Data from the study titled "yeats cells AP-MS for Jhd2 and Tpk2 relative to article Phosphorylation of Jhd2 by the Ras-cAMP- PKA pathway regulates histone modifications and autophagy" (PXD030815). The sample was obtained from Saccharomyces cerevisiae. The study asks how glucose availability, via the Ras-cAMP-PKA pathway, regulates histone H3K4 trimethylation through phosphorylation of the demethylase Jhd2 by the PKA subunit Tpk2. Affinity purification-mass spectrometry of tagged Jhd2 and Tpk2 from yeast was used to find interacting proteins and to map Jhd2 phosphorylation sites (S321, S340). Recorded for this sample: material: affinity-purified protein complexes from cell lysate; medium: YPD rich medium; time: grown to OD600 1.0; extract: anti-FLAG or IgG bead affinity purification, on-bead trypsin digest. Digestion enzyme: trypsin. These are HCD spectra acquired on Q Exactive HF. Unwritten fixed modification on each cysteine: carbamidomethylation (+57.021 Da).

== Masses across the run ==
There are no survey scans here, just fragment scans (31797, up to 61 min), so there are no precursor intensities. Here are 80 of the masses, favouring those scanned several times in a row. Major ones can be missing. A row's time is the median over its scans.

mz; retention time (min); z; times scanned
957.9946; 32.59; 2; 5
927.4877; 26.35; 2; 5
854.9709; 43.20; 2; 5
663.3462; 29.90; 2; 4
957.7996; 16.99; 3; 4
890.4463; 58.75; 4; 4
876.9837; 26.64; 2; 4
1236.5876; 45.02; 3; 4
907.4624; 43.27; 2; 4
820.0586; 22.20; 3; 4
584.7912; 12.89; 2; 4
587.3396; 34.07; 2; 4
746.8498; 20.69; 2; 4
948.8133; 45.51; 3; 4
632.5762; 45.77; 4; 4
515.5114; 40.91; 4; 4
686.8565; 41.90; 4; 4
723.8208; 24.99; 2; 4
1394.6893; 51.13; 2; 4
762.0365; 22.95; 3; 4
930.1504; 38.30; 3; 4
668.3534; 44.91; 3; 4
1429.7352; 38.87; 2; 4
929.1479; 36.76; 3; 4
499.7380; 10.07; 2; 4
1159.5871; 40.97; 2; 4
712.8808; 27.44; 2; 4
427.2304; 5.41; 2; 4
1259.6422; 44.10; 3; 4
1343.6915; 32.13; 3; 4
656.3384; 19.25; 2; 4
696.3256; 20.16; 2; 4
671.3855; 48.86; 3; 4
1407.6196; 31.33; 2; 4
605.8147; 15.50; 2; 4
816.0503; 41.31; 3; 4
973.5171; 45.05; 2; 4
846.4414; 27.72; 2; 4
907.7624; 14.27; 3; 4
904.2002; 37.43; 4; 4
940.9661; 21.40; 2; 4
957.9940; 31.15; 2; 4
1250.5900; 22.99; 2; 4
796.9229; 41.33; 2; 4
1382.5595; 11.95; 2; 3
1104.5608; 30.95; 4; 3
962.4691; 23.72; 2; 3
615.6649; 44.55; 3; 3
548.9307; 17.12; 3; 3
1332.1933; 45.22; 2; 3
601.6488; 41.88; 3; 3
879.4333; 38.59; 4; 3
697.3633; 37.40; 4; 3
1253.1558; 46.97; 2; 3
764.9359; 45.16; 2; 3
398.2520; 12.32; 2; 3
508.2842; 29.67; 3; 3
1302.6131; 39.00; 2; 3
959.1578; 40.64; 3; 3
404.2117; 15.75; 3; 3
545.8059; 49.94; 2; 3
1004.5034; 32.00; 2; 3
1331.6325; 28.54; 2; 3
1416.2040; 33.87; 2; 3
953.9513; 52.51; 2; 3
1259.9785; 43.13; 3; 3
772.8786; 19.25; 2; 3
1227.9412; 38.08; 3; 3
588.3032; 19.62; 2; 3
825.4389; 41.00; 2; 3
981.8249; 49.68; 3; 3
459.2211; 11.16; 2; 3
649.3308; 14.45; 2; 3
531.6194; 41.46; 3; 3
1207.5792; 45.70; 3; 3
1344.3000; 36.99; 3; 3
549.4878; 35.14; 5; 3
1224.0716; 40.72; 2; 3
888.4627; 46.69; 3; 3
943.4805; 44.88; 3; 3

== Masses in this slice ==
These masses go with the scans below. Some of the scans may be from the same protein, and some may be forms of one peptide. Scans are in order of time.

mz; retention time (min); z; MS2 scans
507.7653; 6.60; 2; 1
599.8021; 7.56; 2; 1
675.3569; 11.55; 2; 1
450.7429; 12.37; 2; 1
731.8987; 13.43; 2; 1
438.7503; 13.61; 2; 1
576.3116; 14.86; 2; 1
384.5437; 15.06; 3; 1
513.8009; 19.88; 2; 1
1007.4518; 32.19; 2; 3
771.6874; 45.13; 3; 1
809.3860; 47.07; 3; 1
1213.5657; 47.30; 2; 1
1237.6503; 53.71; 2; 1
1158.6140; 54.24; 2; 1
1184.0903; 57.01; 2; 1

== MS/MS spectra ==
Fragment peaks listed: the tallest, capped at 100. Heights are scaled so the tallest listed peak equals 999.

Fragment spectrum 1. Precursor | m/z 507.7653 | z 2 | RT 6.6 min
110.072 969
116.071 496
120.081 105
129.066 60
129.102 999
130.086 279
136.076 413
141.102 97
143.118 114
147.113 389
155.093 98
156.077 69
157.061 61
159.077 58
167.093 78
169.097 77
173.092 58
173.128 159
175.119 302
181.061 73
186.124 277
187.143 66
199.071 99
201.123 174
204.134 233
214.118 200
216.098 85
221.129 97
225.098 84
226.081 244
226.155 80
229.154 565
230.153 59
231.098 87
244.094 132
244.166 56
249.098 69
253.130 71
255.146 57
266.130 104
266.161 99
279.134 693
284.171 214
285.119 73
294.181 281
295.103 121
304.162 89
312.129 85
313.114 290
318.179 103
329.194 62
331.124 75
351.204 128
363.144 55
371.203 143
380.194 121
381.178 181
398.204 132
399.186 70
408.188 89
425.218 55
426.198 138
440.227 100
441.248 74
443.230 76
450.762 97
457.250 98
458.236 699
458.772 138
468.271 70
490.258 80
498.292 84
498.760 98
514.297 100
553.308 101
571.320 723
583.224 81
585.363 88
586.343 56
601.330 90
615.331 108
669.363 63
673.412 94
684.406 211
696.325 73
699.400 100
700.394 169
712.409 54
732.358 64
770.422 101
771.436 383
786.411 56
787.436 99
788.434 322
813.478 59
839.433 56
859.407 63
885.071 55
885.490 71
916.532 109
Best hit: ENSLISSHK
Probability correct: 99%
Source protein: V-type proton ATPase catalytic subunit A (VMA1, P17255)
Peak labels:
y1: 147.113
y2: 284.171
y3: 371.203
y4: 458.236
y5: 571.320
y6: 684.406
y7: 771.436
y8: 885.490
b2: 244.094
b3: 331.124
y1-H2O: 129.102
y1-NH3: 130.086
y2-H2O: 266.161
y4-H2O: 440.227
y5-H2O: 553.308
b2-H2O: 226.081
b3-H2O: 313.114
b4-H2O: 426.198
a2: 216.098
p-H2O++: 498.760
internal-SSH: 312.129
internal-ISSH: 425.218
immonium H: 110.072

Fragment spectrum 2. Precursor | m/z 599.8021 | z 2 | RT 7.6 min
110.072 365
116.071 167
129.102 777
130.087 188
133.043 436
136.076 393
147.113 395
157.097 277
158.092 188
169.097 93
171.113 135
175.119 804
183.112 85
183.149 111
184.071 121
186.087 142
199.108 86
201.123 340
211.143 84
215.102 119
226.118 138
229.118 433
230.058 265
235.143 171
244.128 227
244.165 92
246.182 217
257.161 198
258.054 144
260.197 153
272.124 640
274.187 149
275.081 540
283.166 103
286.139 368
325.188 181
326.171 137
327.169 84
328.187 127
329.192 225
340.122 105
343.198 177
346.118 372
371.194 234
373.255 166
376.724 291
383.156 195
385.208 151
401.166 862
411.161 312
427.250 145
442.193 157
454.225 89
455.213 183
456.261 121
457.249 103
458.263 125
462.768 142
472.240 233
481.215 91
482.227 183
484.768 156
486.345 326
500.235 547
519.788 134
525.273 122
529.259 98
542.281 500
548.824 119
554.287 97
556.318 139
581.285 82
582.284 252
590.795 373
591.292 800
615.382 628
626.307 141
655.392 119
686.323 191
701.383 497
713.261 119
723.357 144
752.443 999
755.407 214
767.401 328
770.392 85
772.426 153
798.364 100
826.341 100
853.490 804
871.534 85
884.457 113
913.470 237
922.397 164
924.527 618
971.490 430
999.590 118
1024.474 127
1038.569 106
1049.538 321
Best hit: CNATHELVVR
Probability correct: 99%
Source protein: V-type proton ATPase catalytic subunit A (VMA1, P17255)
Peak labels:
y1: 175.119
y2: 274.187
y3: 373.255
y4: 486.345
y5: 615.382
y6: 752.443
y6++: 376.724
y7: 853.490
y7++: 427.250
y8: 924.527
y8++: 462.768
y9: 1038.569
y9++: 519.788
b2: 275.081
b3: 346.118
b6: 713.261
y1-NH3: 158.092
y2-NH3: 257.161
b2-NH3: 258.054
a1: 133.043
p-H2O++: 590.795
p-NH3++: 591.292
immonium H: 110.072

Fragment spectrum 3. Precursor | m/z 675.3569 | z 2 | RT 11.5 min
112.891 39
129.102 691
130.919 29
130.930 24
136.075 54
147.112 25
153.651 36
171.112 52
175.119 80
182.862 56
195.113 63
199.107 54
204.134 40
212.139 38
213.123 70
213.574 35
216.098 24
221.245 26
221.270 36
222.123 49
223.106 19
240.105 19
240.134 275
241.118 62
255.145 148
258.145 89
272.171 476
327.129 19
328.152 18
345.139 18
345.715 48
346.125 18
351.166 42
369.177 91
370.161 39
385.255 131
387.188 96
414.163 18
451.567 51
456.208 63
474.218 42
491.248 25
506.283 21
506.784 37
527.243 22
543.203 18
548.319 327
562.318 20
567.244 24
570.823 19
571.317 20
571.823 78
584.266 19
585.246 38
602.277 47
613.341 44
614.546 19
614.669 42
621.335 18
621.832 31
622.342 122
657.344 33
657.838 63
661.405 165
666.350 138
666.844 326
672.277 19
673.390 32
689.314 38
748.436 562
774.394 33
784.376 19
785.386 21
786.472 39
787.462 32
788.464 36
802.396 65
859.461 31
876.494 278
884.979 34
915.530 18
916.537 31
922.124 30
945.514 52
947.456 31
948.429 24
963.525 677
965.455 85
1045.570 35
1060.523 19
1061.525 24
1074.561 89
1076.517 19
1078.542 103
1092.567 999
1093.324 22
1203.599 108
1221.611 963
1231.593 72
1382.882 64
Best hit: KEESQSIYIPR
Probability correct: 99%
Source protein: V-type proton ATPase catalytic subunit A (VMA1, P17255)
Peak labels:
y1: 175.119
y2: 272.171
y3: 385.255
y4: 548.319
y5: 661.405
y6: 748.436
y7: 876.494
y8: 963.525
y9: 1092.567
y10: 1221.611
b2: 258.145
b3: 387.188
b4: 474.218
b5: 602.277
b6: 689.314
b7: 802.396
b8: 965.455
b9: 1078.542
y2-NH3: 255.145
y7-NH3: 859.461
y8-H2O: 945.514
y9-H2O: 1074.561
y10-H2O: 1203.599
b2-H2O: 240.134
b2-NH3: 241.118
b3-H2O: 369.177
b3-NH3: 370.161
b4-H2O: 456.208
b5-H2O: 584.266
b5-NH3: 585.246
b6-NH3: 672.277
b7-H2O: 784.376
b8-NH3: 948.429
b9-H2O: 1060.523
a7: 774.394
p-H2O++: 666.350
p-NH3++: 666.844
internal-SQ: 216.098
internal-ESQ-H2O: 327.129
internal-ESQ: 345.139
internal-EES: 346.125
immonium Y: 136.075
b9-H2O 13C: 1061.525

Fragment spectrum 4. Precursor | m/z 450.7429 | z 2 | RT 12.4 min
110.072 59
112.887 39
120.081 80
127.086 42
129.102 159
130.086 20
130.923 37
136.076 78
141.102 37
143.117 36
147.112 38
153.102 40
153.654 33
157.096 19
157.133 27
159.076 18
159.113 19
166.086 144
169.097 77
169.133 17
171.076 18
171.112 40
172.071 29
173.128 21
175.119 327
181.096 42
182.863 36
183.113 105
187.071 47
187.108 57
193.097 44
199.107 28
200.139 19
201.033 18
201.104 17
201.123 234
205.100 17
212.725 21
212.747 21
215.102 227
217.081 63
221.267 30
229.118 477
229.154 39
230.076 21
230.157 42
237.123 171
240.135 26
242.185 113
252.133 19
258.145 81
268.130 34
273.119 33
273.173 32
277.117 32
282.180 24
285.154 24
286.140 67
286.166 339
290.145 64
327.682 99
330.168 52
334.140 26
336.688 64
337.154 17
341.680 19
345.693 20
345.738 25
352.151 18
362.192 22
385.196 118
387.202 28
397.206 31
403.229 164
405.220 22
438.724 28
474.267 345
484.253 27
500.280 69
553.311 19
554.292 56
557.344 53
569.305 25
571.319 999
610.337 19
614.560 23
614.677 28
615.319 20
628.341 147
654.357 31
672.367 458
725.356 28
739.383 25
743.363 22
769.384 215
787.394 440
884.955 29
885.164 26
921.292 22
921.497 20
Best hit: IDTPALDR
Probability correct: 99%
Source protein: V-type proton ATPase catalytic subunit A (VMA1, P17255)
Peak labels:
y1: 175.119
y2: 290.145
y3: 403.229
y4: 474.267
y5: 571.319
y5++: 286.166
y6: 672.367
y6++: 336.688
y7: 787.394
b2: 229.118
b3: 330.168
y2-NH3: 273.119
y5-H2O: 553.311
y5-NH3: 554.292
y6-H2O: 654.357
y6-H2O++: 327.682
y7-H2O: 769.384
y7-H2O++: 385.196
a2: 201.123
internal-PA-CO: 141.102
internal-PA: 169.097
internal-TP-CO: 171.112
internal-TP-H2O: 181.096
internal-TP: 199.107
internal-DT: 217.081
internal-PAL: 282.180
internal-PALD: 397.206

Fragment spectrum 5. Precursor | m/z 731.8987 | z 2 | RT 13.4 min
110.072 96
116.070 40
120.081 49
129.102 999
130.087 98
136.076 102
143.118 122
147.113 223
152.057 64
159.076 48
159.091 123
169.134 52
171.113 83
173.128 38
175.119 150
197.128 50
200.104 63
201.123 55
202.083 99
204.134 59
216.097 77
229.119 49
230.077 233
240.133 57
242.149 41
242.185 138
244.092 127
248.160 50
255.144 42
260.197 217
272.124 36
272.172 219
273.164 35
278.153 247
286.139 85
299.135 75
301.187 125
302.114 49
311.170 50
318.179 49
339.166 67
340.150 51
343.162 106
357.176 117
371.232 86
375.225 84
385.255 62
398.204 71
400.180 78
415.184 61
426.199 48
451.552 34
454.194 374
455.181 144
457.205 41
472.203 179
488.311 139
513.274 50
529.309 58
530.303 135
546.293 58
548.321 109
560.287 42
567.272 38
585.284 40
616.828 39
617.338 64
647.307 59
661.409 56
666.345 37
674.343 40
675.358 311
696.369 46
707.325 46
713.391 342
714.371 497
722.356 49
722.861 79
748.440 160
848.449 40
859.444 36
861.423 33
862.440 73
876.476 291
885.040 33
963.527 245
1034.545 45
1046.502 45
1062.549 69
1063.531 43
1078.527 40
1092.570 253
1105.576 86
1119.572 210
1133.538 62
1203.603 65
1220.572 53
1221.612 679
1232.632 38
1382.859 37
Against scan 3, the neutral mass is about 113.08 Da heavier. Recurring here: that scan's y2, y3, y4, y5, y6, y8, y9 and y10. Shifted by that mass: that scan's b2 to 371.232 (b3 here).
Best hit: IKEESQSIYIPR
Probability correct: 99%
Source protein: V-type proton ATPase catalytic subunit A (VMA1, P17255)
Peak labels:
y1: 175.119
y2: 272.172
y3: 385.255
y4: 548.321
y5: 661.409
y6: 748.440
y8: 963.527
y9: 1092.570
y10: 1221.612
y11++: 675.358
b2: 242.185
b3: 371.232
y2-NH3: 255.144
y10-H2O: 1203.603
y11-H2O++: 666.345
immonium Y: 136.076

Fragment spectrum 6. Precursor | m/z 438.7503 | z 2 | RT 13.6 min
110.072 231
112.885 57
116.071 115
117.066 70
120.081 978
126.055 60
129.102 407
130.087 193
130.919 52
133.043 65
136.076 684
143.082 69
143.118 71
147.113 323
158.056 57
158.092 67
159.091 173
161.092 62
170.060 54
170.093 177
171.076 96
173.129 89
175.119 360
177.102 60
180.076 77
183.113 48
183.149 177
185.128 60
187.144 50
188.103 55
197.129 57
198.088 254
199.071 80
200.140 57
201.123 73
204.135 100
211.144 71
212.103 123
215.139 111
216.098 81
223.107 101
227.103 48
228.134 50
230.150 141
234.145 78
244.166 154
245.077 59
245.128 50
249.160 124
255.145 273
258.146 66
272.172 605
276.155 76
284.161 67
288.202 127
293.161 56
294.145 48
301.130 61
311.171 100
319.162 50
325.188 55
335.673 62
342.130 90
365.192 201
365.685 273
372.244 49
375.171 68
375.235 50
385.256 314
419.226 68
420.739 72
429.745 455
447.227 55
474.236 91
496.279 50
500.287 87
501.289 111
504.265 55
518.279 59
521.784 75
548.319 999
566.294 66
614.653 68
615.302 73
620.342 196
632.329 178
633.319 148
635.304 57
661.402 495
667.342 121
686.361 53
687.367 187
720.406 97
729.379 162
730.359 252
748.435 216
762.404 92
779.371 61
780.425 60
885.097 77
Relative to scan 3, this peptide measures about 473.21 Da lighter. The peaks in common include scan 3's y1, y2, y3, y4, y5 and y6. Shifted by that mass: scan 3's b6 to 216.098 (b2 here).
Best hit: QSIYIPR
Probability correct: 99%
Source protein: V-type proton ATPase catalytic subunit A (VMA1, P17255)
Peak labels:
y1: 175.119
y2: 272.172
y3: 385.256
y4: 548.319
y5: 661.402
y6: 748.435
b2: 216.098
y1-NH3: 158.092
y2-NH3: 255.145
b2-H2O: 198.088
b2-NH3: 199.071
b3-H2O: 311.171
b4-H2O: 474.236
a2: 188.103
p-H2O++: 429.745
immonium Y: 136.076

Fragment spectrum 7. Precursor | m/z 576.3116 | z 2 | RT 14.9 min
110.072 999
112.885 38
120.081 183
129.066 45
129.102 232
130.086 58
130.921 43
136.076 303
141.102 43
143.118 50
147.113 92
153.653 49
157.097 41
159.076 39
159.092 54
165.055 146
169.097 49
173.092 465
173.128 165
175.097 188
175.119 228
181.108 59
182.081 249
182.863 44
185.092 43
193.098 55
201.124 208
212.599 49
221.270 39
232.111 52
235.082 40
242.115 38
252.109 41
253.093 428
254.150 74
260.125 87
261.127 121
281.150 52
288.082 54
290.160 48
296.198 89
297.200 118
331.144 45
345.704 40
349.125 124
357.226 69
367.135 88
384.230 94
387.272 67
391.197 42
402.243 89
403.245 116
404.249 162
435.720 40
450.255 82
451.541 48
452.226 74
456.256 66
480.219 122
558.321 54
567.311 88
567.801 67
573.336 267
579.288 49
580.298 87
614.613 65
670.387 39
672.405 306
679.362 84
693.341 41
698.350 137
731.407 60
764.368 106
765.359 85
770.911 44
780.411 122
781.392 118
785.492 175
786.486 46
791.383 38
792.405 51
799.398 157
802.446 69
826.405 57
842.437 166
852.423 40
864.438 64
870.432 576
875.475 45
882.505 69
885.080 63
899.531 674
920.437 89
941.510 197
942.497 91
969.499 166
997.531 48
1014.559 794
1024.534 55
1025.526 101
Best hit: HDNLVGEVIR
Probability correct: 99%
Source protein: V-type proton ATPase catalytic subunit A (VMA1, P17255)
Peak labels:
y1: 175.119
y3: 387.272
y5: 573.336
y6: 672.405
y7: 785.492
y8: 899.531
y9: 1014.559
b2: 253.093
b3: 367.135
b4: 480.219
b5: 579.288
b7: 765.359
y8-NH3: 882.505
y9-NH3: 997.531
b2-H2O: 235.082
b3-H2O: 349.125
a4: 452.226
p-H2O++: 567.311
p-NH3++: 567.801
immonium H: 110.072

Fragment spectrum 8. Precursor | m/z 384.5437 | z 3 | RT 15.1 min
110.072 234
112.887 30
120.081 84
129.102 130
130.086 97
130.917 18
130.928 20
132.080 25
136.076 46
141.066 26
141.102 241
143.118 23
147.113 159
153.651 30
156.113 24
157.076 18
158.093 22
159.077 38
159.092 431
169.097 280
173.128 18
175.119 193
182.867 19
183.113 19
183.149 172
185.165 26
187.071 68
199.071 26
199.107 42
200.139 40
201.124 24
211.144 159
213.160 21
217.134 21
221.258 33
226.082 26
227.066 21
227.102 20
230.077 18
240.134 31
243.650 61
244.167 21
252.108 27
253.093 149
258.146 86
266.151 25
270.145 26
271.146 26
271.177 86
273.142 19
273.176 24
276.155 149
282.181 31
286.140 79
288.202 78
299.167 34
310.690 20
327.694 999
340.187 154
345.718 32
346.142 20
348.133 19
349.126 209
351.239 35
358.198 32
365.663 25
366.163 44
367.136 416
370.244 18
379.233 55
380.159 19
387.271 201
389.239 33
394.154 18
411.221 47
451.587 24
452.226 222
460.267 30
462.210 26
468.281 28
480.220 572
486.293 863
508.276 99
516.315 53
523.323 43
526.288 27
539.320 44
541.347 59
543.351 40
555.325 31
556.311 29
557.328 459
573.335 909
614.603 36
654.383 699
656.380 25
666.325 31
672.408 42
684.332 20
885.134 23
Same neutral mass as scan 7, in a different charge state and at about the same time. Shared peaks include scan 7's b2, b3, b4, y1, y3, y5 and y6.
Best hit: HDNLVGEVIR
Probability correct: 99%
Source protein: V-type proton ATPase catalytic subunit A (VMA1, P17255)
Peak labels:
y1: 175.119
y2: 288.202
y3: 387.271
y4: 516.315
y5: 573.335
y6: 672.408
b2: 253.093
b3: 367.136
b4: 480.220
y1-NH3: 158.093
y2-NH3: 271.177
y3-NH3: 370.244
y5-H2O: 555.325
y5-NH3: 556.311
b3-H2O: 349.126
b4-H2O: 462.210
a4: 452.226
internal-GE-CO: 159.077
internal-LV-CO: 185.165
internal-GE: 187.071
internal-LV: 213.160
internal-DN: 230.077
internal-VGE: 286.140
immonium H: 110.072

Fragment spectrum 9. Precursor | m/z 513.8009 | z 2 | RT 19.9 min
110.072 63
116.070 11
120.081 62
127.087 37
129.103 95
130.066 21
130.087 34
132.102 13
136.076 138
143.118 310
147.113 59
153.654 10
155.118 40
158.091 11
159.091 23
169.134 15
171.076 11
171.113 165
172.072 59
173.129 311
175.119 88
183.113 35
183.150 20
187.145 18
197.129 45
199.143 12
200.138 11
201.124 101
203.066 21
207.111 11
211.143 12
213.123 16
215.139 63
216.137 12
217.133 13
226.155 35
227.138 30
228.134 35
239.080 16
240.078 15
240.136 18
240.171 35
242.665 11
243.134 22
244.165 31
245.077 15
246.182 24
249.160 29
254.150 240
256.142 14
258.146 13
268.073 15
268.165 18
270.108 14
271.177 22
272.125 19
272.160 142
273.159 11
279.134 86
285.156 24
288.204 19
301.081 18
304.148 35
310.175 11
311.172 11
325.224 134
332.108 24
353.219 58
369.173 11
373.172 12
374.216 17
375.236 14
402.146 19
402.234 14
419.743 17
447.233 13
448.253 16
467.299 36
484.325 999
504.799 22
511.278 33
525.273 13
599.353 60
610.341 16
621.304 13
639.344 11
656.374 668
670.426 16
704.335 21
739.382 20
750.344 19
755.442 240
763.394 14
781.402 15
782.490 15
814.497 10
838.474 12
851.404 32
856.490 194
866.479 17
Best hit: GLTVGDPVLR
Probability correct: 99%
Source protein: V-type proton ATPase catalytic subunit A (VMA1, P17255)
Peak labels:
y1: 175.119
y2: 288.204
y4: 484.325
y5: 599.353
y6: 656.374
y7: 755.442
y8: 856.490
b2: 171.113
b3: 272.160
y1-NH3: 158.091
y2-NH3: 271.177
y4-NH3: 467.299
y6-NH3: 639.344
y8-H2O: 838.474
y8-H2O++: 419.743
b3-H2O: 254.150
b4-H2O: 353.219
b6-H2O: 525.273
a2: 143.118
a3: 244.165
p-H2O++: 504.799
internal-PV-CO: 169.134
internal-TV-CO: 173.129
internal-TV-H2O: 183.113
internal-LT-CO: 187.145
internal-PV: 197.129
internal-TV: 201.124
internal-LT: 215.139
internal-TVG-H2O: 240.136
internal-TVG: 258.146
internal-GDP: 270.108
internal-VGD: 272.125
internal-TVGD: 373.172

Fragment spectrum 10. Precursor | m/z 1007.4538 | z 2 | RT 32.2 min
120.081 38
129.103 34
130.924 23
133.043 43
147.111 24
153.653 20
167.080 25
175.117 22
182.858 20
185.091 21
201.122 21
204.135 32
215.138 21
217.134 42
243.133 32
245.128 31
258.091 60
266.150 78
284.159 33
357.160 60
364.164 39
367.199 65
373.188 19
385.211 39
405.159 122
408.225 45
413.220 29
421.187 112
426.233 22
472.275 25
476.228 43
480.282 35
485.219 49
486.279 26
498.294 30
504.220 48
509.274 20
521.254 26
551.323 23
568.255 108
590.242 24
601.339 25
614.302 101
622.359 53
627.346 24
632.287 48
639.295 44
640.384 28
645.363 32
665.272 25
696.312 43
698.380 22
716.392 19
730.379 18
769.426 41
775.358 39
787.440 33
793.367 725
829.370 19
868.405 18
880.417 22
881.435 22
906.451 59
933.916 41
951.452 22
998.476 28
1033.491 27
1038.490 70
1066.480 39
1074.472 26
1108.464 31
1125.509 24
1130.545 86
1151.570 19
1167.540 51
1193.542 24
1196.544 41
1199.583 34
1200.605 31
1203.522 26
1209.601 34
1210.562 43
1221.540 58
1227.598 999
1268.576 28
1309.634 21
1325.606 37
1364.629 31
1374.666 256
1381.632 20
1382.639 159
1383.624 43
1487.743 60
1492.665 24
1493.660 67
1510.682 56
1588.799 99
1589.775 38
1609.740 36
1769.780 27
Best hit: FPCVQGGTTCIPGAFGCGK
Probability correct: 99%
Source protein: V-type proton ATPase catalytic subunit A (VMA1, P17255)
Peak labels:
y1: 147.111
y2: 204.135
y3: 364.164
y4: 421.187
y5: 568.255
y6: 639.295
y7: 696.312
y8: 793.367
y9: 906.451
y10: 1066.480
y11: 1167.540
y12: 1268.576
y13: 1325.606
y15: 1510.682
y16: 1609.740
y17: 1769.780
y18++: 933.916
b2: 245.128
b3: 405.159
b5: 632.287
b10: 1108.464
b11: 1221.540
y1-H2O: 129.103
y15-H2O: 1492.665
y15-NH3: 1493.660
b8-H2O: 829.370
b11-H2O: 1203.522
a2: 217.134
a11: 1193.542
internal-PCV: 357.160
internal-PGAF: 373.188
internal-PCVQ: 485.219
internal-PGAFGC: 590.242
immonium F: 120.081
immonium C(cam): 133.043

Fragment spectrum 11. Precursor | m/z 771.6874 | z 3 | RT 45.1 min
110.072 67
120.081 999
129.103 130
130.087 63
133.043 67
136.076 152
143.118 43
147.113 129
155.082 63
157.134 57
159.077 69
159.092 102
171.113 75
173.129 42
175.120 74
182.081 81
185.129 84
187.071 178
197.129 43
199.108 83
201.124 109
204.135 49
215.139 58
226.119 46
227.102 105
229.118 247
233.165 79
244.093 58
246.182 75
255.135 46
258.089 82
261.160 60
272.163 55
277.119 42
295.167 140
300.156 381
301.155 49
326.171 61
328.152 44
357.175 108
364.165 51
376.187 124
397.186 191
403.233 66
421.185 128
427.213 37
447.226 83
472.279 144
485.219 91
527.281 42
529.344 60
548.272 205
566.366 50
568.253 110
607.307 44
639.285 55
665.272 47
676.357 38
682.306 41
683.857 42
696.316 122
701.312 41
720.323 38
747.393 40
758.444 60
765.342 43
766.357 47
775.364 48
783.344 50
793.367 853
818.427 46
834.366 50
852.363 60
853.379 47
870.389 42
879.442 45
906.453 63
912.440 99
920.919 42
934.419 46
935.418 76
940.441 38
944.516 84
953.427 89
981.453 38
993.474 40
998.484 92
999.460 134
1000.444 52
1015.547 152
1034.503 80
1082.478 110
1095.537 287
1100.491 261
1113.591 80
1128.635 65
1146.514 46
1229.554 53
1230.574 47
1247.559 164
Against scan 10, this peptide measures about 299.15 Da heavier. Recurring here: scan 10's y2, y3, y4, y5, y6, y7, y8 and y9.
Best hit: DALFPCVQGGTTCIPGAFGCGK
Probability correct: 99%
Source protein: V-type proton ATPase catalytic subunit A (VMA1, P17255)
Peak labels:
y1: 147.113
y2: 204.135
y3: 364.165
y4: 421.185
y5: 568.253
y6: 639.285
y7: 696.316
y8: 793.367
y8++: 397.186
y9: 906.453
b2: 187.071
b3: 300.156
b4: 447.226
b11: 1146.514
b12: 1247.559
y1-H2O: 129.103
y1-NH3: 130.087
b12-H2O: 1229.554
a2: 159.077
a3: 272.163
internal-PGA: 226.119
internal-PCVQ: 485.219
immonium F: 120.081
immonium C(cam): 133.043

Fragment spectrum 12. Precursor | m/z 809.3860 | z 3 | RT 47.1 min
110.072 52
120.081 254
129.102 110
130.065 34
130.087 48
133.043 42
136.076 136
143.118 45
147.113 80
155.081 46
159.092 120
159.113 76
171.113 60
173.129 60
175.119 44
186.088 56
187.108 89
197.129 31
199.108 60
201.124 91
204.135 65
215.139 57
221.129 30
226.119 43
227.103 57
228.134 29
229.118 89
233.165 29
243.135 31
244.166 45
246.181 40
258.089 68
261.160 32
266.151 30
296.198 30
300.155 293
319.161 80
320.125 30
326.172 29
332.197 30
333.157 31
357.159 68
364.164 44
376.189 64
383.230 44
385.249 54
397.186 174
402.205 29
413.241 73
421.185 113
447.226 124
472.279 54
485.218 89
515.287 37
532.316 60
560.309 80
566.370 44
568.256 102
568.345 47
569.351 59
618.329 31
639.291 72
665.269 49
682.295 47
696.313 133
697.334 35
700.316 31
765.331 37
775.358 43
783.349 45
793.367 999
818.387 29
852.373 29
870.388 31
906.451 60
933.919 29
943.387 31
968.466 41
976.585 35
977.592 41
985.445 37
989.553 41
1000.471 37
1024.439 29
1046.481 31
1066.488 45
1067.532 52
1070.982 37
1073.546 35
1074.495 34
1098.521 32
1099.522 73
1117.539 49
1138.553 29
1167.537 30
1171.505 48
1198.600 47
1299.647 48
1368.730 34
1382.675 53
Against scan 11, this peptide measures about 113.10 Da heavier. Recurring here: that scan's y3, y4, y5, y6, y7, y8, y8++ and y9. Shifted by that mass: that scan's b3 to 413.241 (b4 here), b4 to 560.309 (b5 here).
Best hit: LDALFPCVQGGTTCIPGAFGCGK
Probability correct: 90%
Source protein: V-type proton ATPase catalytic subunit A (VMA1, P17255)
Peak labels:
y1: 147.113
y2: 204.135
y3: 364.164
y4: 421.185
y5: 568.256
y6: 639.291
y7: 696.313
y8: 793.367
y8++: 397.186
y9: 906.451
y10: 1066.488
y11: 1167.537
y18++: 933.919
y21++: 1099.522
b2: 229.118
b3: 300.155
b4: 413.241
b5: 560.309
y1-H2O: 129.102
y1-NH3: 130.087
y2-NH3: 187.108
a2: 201.124
a5: 532.316
internal-PG: 155.081
internal-QG: 186.088
internal-PGA: 226.119
internal-VQ: 228.134
internal-LF-CO: 233.165
internal-PC: 258.089
internal-LF: 261.160
internal-ALF: 332.197
internal-GAFG: 333.157
internal-PCV: 357.159
internal-DALF: 447.226
internal-PCVQ: 485.218
immonium F: 120.081
immonium C(cam): 133.043

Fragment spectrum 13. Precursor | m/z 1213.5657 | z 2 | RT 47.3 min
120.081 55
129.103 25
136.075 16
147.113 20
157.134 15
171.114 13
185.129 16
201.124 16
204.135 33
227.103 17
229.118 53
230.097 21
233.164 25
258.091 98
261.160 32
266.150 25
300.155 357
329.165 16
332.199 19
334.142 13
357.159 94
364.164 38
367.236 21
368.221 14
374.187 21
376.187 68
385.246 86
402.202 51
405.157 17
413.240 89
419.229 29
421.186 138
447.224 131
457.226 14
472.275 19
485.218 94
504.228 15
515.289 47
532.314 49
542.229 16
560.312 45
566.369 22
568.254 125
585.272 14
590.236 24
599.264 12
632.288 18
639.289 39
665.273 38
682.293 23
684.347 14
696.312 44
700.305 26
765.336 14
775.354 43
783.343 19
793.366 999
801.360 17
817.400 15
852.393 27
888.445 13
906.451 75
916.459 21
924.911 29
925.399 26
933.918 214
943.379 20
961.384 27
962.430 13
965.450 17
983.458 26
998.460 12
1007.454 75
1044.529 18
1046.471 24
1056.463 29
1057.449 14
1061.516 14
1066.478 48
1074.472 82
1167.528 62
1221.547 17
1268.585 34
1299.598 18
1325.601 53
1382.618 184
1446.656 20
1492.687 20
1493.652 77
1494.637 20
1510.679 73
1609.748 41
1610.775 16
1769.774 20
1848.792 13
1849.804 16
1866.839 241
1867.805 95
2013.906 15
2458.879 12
The same neutral mass as scan 12, in a different charge state and at about the same time. Recurring here: that scan's y5, y6, y7, y8, y9, y10, y11 and y18++.
Best hit: LDALFPCVQGGTTCIPGAFGCGK
Probability correct: 99%
Source protein: V-type proton ATPase catalytic subunit A (VMA1, P17255)
Peak labels:
y1: 147.113
y2: 204.135
y3: 364.164
y4: 421.186
y5: 568.254
y6: 639.289
y7: 696.312
y8: 793.366
y9: 906.451
y10: 1066.478
y11: 1167.528
y12: 1268.585
y13: 1325.601
y14: 1382.618
y15: 1510.679
y16: 1609.748
y17: 1769.774
y18: 1866.839
y18++: 933.918
y19: 2013.906
y19++: 1007.454
b2: 229.118
b3: 300.155
b4: 413.240
b5: 560.312
b7: 817.400
b8: 916.459
b9: 1044.529
y1-H2O: 129.103
y15-NH3: 1493.652
y18-NH3: 1849.804
y18-H2O++: 924.911
y18-NH3++: 925.399
a2: 201.124
a4: 385.246
a5: 532.314
internal-AL-CO: 157.134
internal-AL: 185.129
internal-PC-CO: 230.097
internal-LF-CO: 233.164
internal-PC: 258.091
internal-LF: 261.160
internal-ALF: 332.199
internal-PCV: 357.159
internal-FPC: 405.157
internal-DALF: 447.224
internal-PCVQ: 485.218
internal-FPCV: 504.228
internal-PGAFGC: 590.236
internal-PCVQGG: 599.264
immonium F: 120.081

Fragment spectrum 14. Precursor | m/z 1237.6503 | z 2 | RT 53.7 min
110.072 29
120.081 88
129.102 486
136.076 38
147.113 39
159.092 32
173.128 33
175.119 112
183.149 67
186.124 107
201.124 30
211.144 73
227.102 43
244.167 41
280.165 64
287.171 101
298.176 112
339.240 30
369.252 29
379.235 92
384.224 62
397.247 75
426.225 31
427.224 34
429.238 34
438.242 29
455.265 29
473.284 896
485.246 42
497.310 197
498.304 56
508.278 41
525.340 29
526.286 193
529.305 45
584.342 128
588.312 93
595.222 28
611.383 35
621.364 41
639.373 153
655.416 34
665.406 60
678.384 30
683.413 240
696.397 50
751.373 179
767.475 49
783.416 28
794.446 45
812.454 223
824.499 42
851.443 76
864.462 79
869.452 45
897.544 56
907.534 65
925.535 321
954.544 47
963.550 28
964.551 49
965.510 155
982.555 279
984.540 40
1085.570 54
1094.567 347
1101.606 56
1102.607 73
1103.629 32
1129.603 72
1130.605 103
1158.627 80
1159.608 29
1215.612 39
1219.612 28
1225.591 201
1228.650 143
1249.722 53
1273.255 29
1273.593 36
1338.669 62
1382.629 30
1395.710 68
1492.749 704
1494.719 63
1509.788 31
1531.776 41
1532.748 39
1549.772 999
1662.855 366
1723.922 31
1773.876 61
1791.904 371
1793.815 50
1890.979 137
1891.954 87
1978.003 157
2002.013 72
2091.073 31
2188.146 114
Best hit: TGKPLSVELGPGLMETIYDGIQR
Probability correct: 99%
Source protein: V-type proton ATPase catalytic subunit A (VMA1, P17255)
Peak labels:
y1: 175.119
y4: 473.284
y5: 588.312
y6: 751.373
y7: 864.462
y8: 965.510
y9: 1094.567
y10: 1225.591
y11: 1338.669
y12: 1395.710
y13: 1492.749
y14: 1549.772
y15: 1662.855
y16: 1791.904
y17: 1890.979
y18: 1978.003
y19: 2091.073
y20: 2188.146
y21++: 1158.627
b3: 287.171
b4: 384.224
b5: 497.310
b6: 584.342
b7: 683.413
b8: 812.454
b9: 925.535
b10: 982.555
b13: 1249.722
b15: 1509.788
b17: 1723.922
b19: 2002.013
y14-H2O: 1531.776
y14-NH3: 1532.748
y16-H2O: 1773.876
y20-H2O++: 1085.570
b7-H2O: 665.406
b8-H2O: 794.446
b9-H2O: 907.534
b10-H2O: 964.551
a7: 655.416
a9: 897.544
p-H2O++: 1228.650
internal-LS-CO: 173.128
internal-PL-CO: 183.149
internal-GK: 186.124
internal-LS: 201.124
internal-PL: 211.144
internal-PLS-H2O: 280.165
internal-PLS: 298.176
internal-KPL: 339.240
internal-PLSV: 397.247
internal-LSVE: 429.238
internal-PLSVE: 526.286
internal-PLSVEL: 639.373
immonium Y: 136.076

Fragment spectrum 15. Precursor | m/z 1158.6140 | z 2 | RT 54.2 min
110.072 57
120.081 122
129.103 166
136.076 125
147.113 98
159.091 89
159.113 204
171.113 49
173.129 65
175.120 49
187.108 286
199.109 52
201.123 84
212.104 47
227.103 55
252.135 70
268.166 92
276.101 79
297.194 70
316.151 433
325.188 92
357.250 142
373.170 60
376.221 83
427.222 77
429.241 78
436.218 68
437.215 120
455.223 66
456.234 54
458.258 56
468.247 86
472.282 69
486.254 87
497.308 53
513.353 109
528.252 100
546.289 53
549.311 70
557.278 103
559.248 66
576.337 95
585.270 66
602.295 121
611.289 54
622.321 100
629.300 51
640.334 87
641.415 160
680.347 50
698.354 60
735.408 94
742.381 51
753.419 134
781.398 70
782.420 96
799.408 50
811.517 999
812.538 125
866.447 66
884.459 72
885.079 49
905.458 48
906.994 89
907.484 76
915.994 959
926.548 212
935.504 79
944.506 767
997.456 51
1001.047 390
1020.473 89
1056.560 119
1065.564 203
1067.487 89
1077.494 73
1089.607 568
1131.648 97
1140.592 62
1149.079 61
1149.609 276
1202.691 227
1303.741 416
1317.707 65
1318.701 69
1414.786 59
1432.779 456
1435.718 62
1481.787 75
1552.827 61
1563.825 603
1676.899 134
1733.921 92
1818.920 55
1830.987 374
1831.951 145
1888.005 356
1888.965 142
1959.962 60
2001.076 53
Best hit: SVELGPGLMETIYDGIQRPLK
Probability correct: 99%
Source protein: V-type proton ATPase catalytic subunit A (VMA1, P17255)
Peak labels:
y1: 147.113
y3: 357.250
y4: 513.353
y5: 641.415
y7: 811.517
y8: 926.548
y9: 1089.607
y10: 1202.691
y11: 1303.741
y12: 1432.779
y13: 1563.825
y13++: 782.420
y14: 1676.899
y15: 1733.921
y16: 1830.987
y16++: 915.994
y17: 1888.005
y17++: 944.506
y18: 2001.076
y18++: 1001.047
y19++: 1065.564
b2: 187.108
b3: 316.151
b4: 429.241
b5: 486.254
b7: 640.334
b8: 753.419
b9: 884.459
b18: 1959.962
y1-H2O: 129.103
y12-H2O: 1414.786
y16-H2O++: 906.994
y16-NH3++: 907.484
y17-H2O++: 935.504
y19-H2O++: 1056.560
b5-H2O: 468.247
b7-H2O: 622.321
b8-H2O: 735.408
b9-H2O: 866.447
a2: 159.113
p-H2O++: 1149.609
internal-LG: 171.113
internal-GPG: 212.104
internal-LGP: 268.166
internal-LGPG: 325.188
internal-PGLME: 528.252
internal-PGLMET: 629.300
immonium Y: 136.076

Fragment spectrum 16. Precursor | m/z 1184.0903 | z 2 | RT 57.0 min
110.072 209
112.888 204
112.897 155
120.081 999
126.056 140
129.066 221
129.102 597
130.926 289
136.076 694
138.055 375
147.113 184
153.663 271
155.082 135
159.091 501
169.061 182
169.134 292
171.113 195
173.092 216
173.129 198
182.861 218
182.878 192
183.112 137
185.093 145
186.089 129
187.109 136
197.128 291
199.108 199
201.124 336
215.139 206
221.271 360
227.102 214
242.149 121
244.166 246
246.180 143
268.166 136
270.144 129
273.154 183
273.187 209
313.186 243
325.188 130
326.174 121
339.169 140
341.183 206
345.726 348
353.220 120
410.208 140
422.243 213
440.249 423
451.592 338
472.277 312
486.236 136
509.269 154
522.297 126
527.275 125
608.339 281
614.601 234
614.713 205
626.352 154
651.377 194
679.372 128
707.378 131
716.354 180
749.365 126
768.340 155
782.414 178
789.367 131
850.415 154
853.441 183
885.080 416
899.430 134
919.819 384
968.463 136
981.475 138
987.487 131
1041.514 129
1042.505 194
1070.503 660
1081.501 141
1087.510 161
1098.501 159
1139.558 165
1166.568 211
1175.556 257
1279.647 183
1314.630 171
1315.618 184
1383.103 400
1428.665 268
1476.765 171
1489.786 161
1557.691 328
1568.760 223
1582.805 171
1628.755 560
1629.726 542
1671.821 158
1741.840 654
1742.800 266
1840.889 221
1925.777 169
Best hit: SVSGPVVIAENMIGCAMYELVK
Probability correct: 99%
Source protein: V-type proton ATPase catalytic subunit A (VMA1, P17255)
Peak labels:
y1: 147.113
y2: 246.180
y5: 651.377
y6: 782.414
y7: 853.441
y9: 1070.503
y11: 1314.630
y12: 1428.665
y13: 1557.691
y14: 1628.755
y15: 1741.840
y16: 1840.889
b2: 187.109
b6: 527.275
b7: 626.352
y1-H2O: 129.102
b5-H2O: 410.208
b6-H2O: 509.269
b7-H2O: 608.339
b12-H2O: 1166.568
b13-H2O: 1279.647
b16-NH3: 1568.760
p-NH3++: 1175.556
internal-VSGP: 341.183
internal-GPVV: 353.220
immonium Y: 136.076

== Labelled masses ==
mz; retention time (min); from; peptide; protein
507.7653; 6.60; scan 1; ENSLISSHK; VMA1
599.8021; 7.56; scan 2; CNATHELVVR; VMA1
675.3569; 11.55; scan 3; KEESQSIYIPR; VMA1
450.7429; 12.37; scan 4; IDTPALDR; VMA1
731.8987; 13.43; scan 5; IKEESQSIYIPR; VMA1
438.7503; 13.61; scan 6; QSIYIPR; VMA1
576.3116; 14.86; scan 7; HDNLVGEVIR; VMA1
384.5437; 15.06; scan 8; HDNLVGEVIR; VMA1
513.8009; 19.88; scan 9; GLTVGDPVLR; VMA1
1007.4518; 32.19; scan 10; FPCVQGGTTCIPGAFGCGK; VMA1
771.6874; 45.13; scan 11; DALFPCVQGGTTCIPGAFGCGK; VMA1
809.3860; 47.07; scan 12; LDALFPCVQGGTTCIPGAFGCGK; VMA1
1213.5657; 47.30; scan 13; LDALFPCVQGGTTCIPGAFGCGK; VMA1
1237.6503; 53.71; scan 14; TGKPLSVELGPGLMETIYDGIQR; VMA1
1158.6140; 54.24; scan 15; SVELGPGLMETIYDGIQRPLK; VMA1
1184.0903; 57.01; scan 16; SVSGPVVIAENMIGCAMYELVK; VMA1

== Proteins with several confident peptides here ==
- Scans 1, 2, 3, 4, 5, 6, 7, 8, 9, 10, 11, 12, 13, 14, 15 and 16: 14 peptides of V-type proton ATPase catalytic subunit A (VMA1, P17255). These scans cover residues 30-51, 54-63, 79-114, 116-127, 129-136, 164-172, 241-263 and 358-367 of its 1071 residues.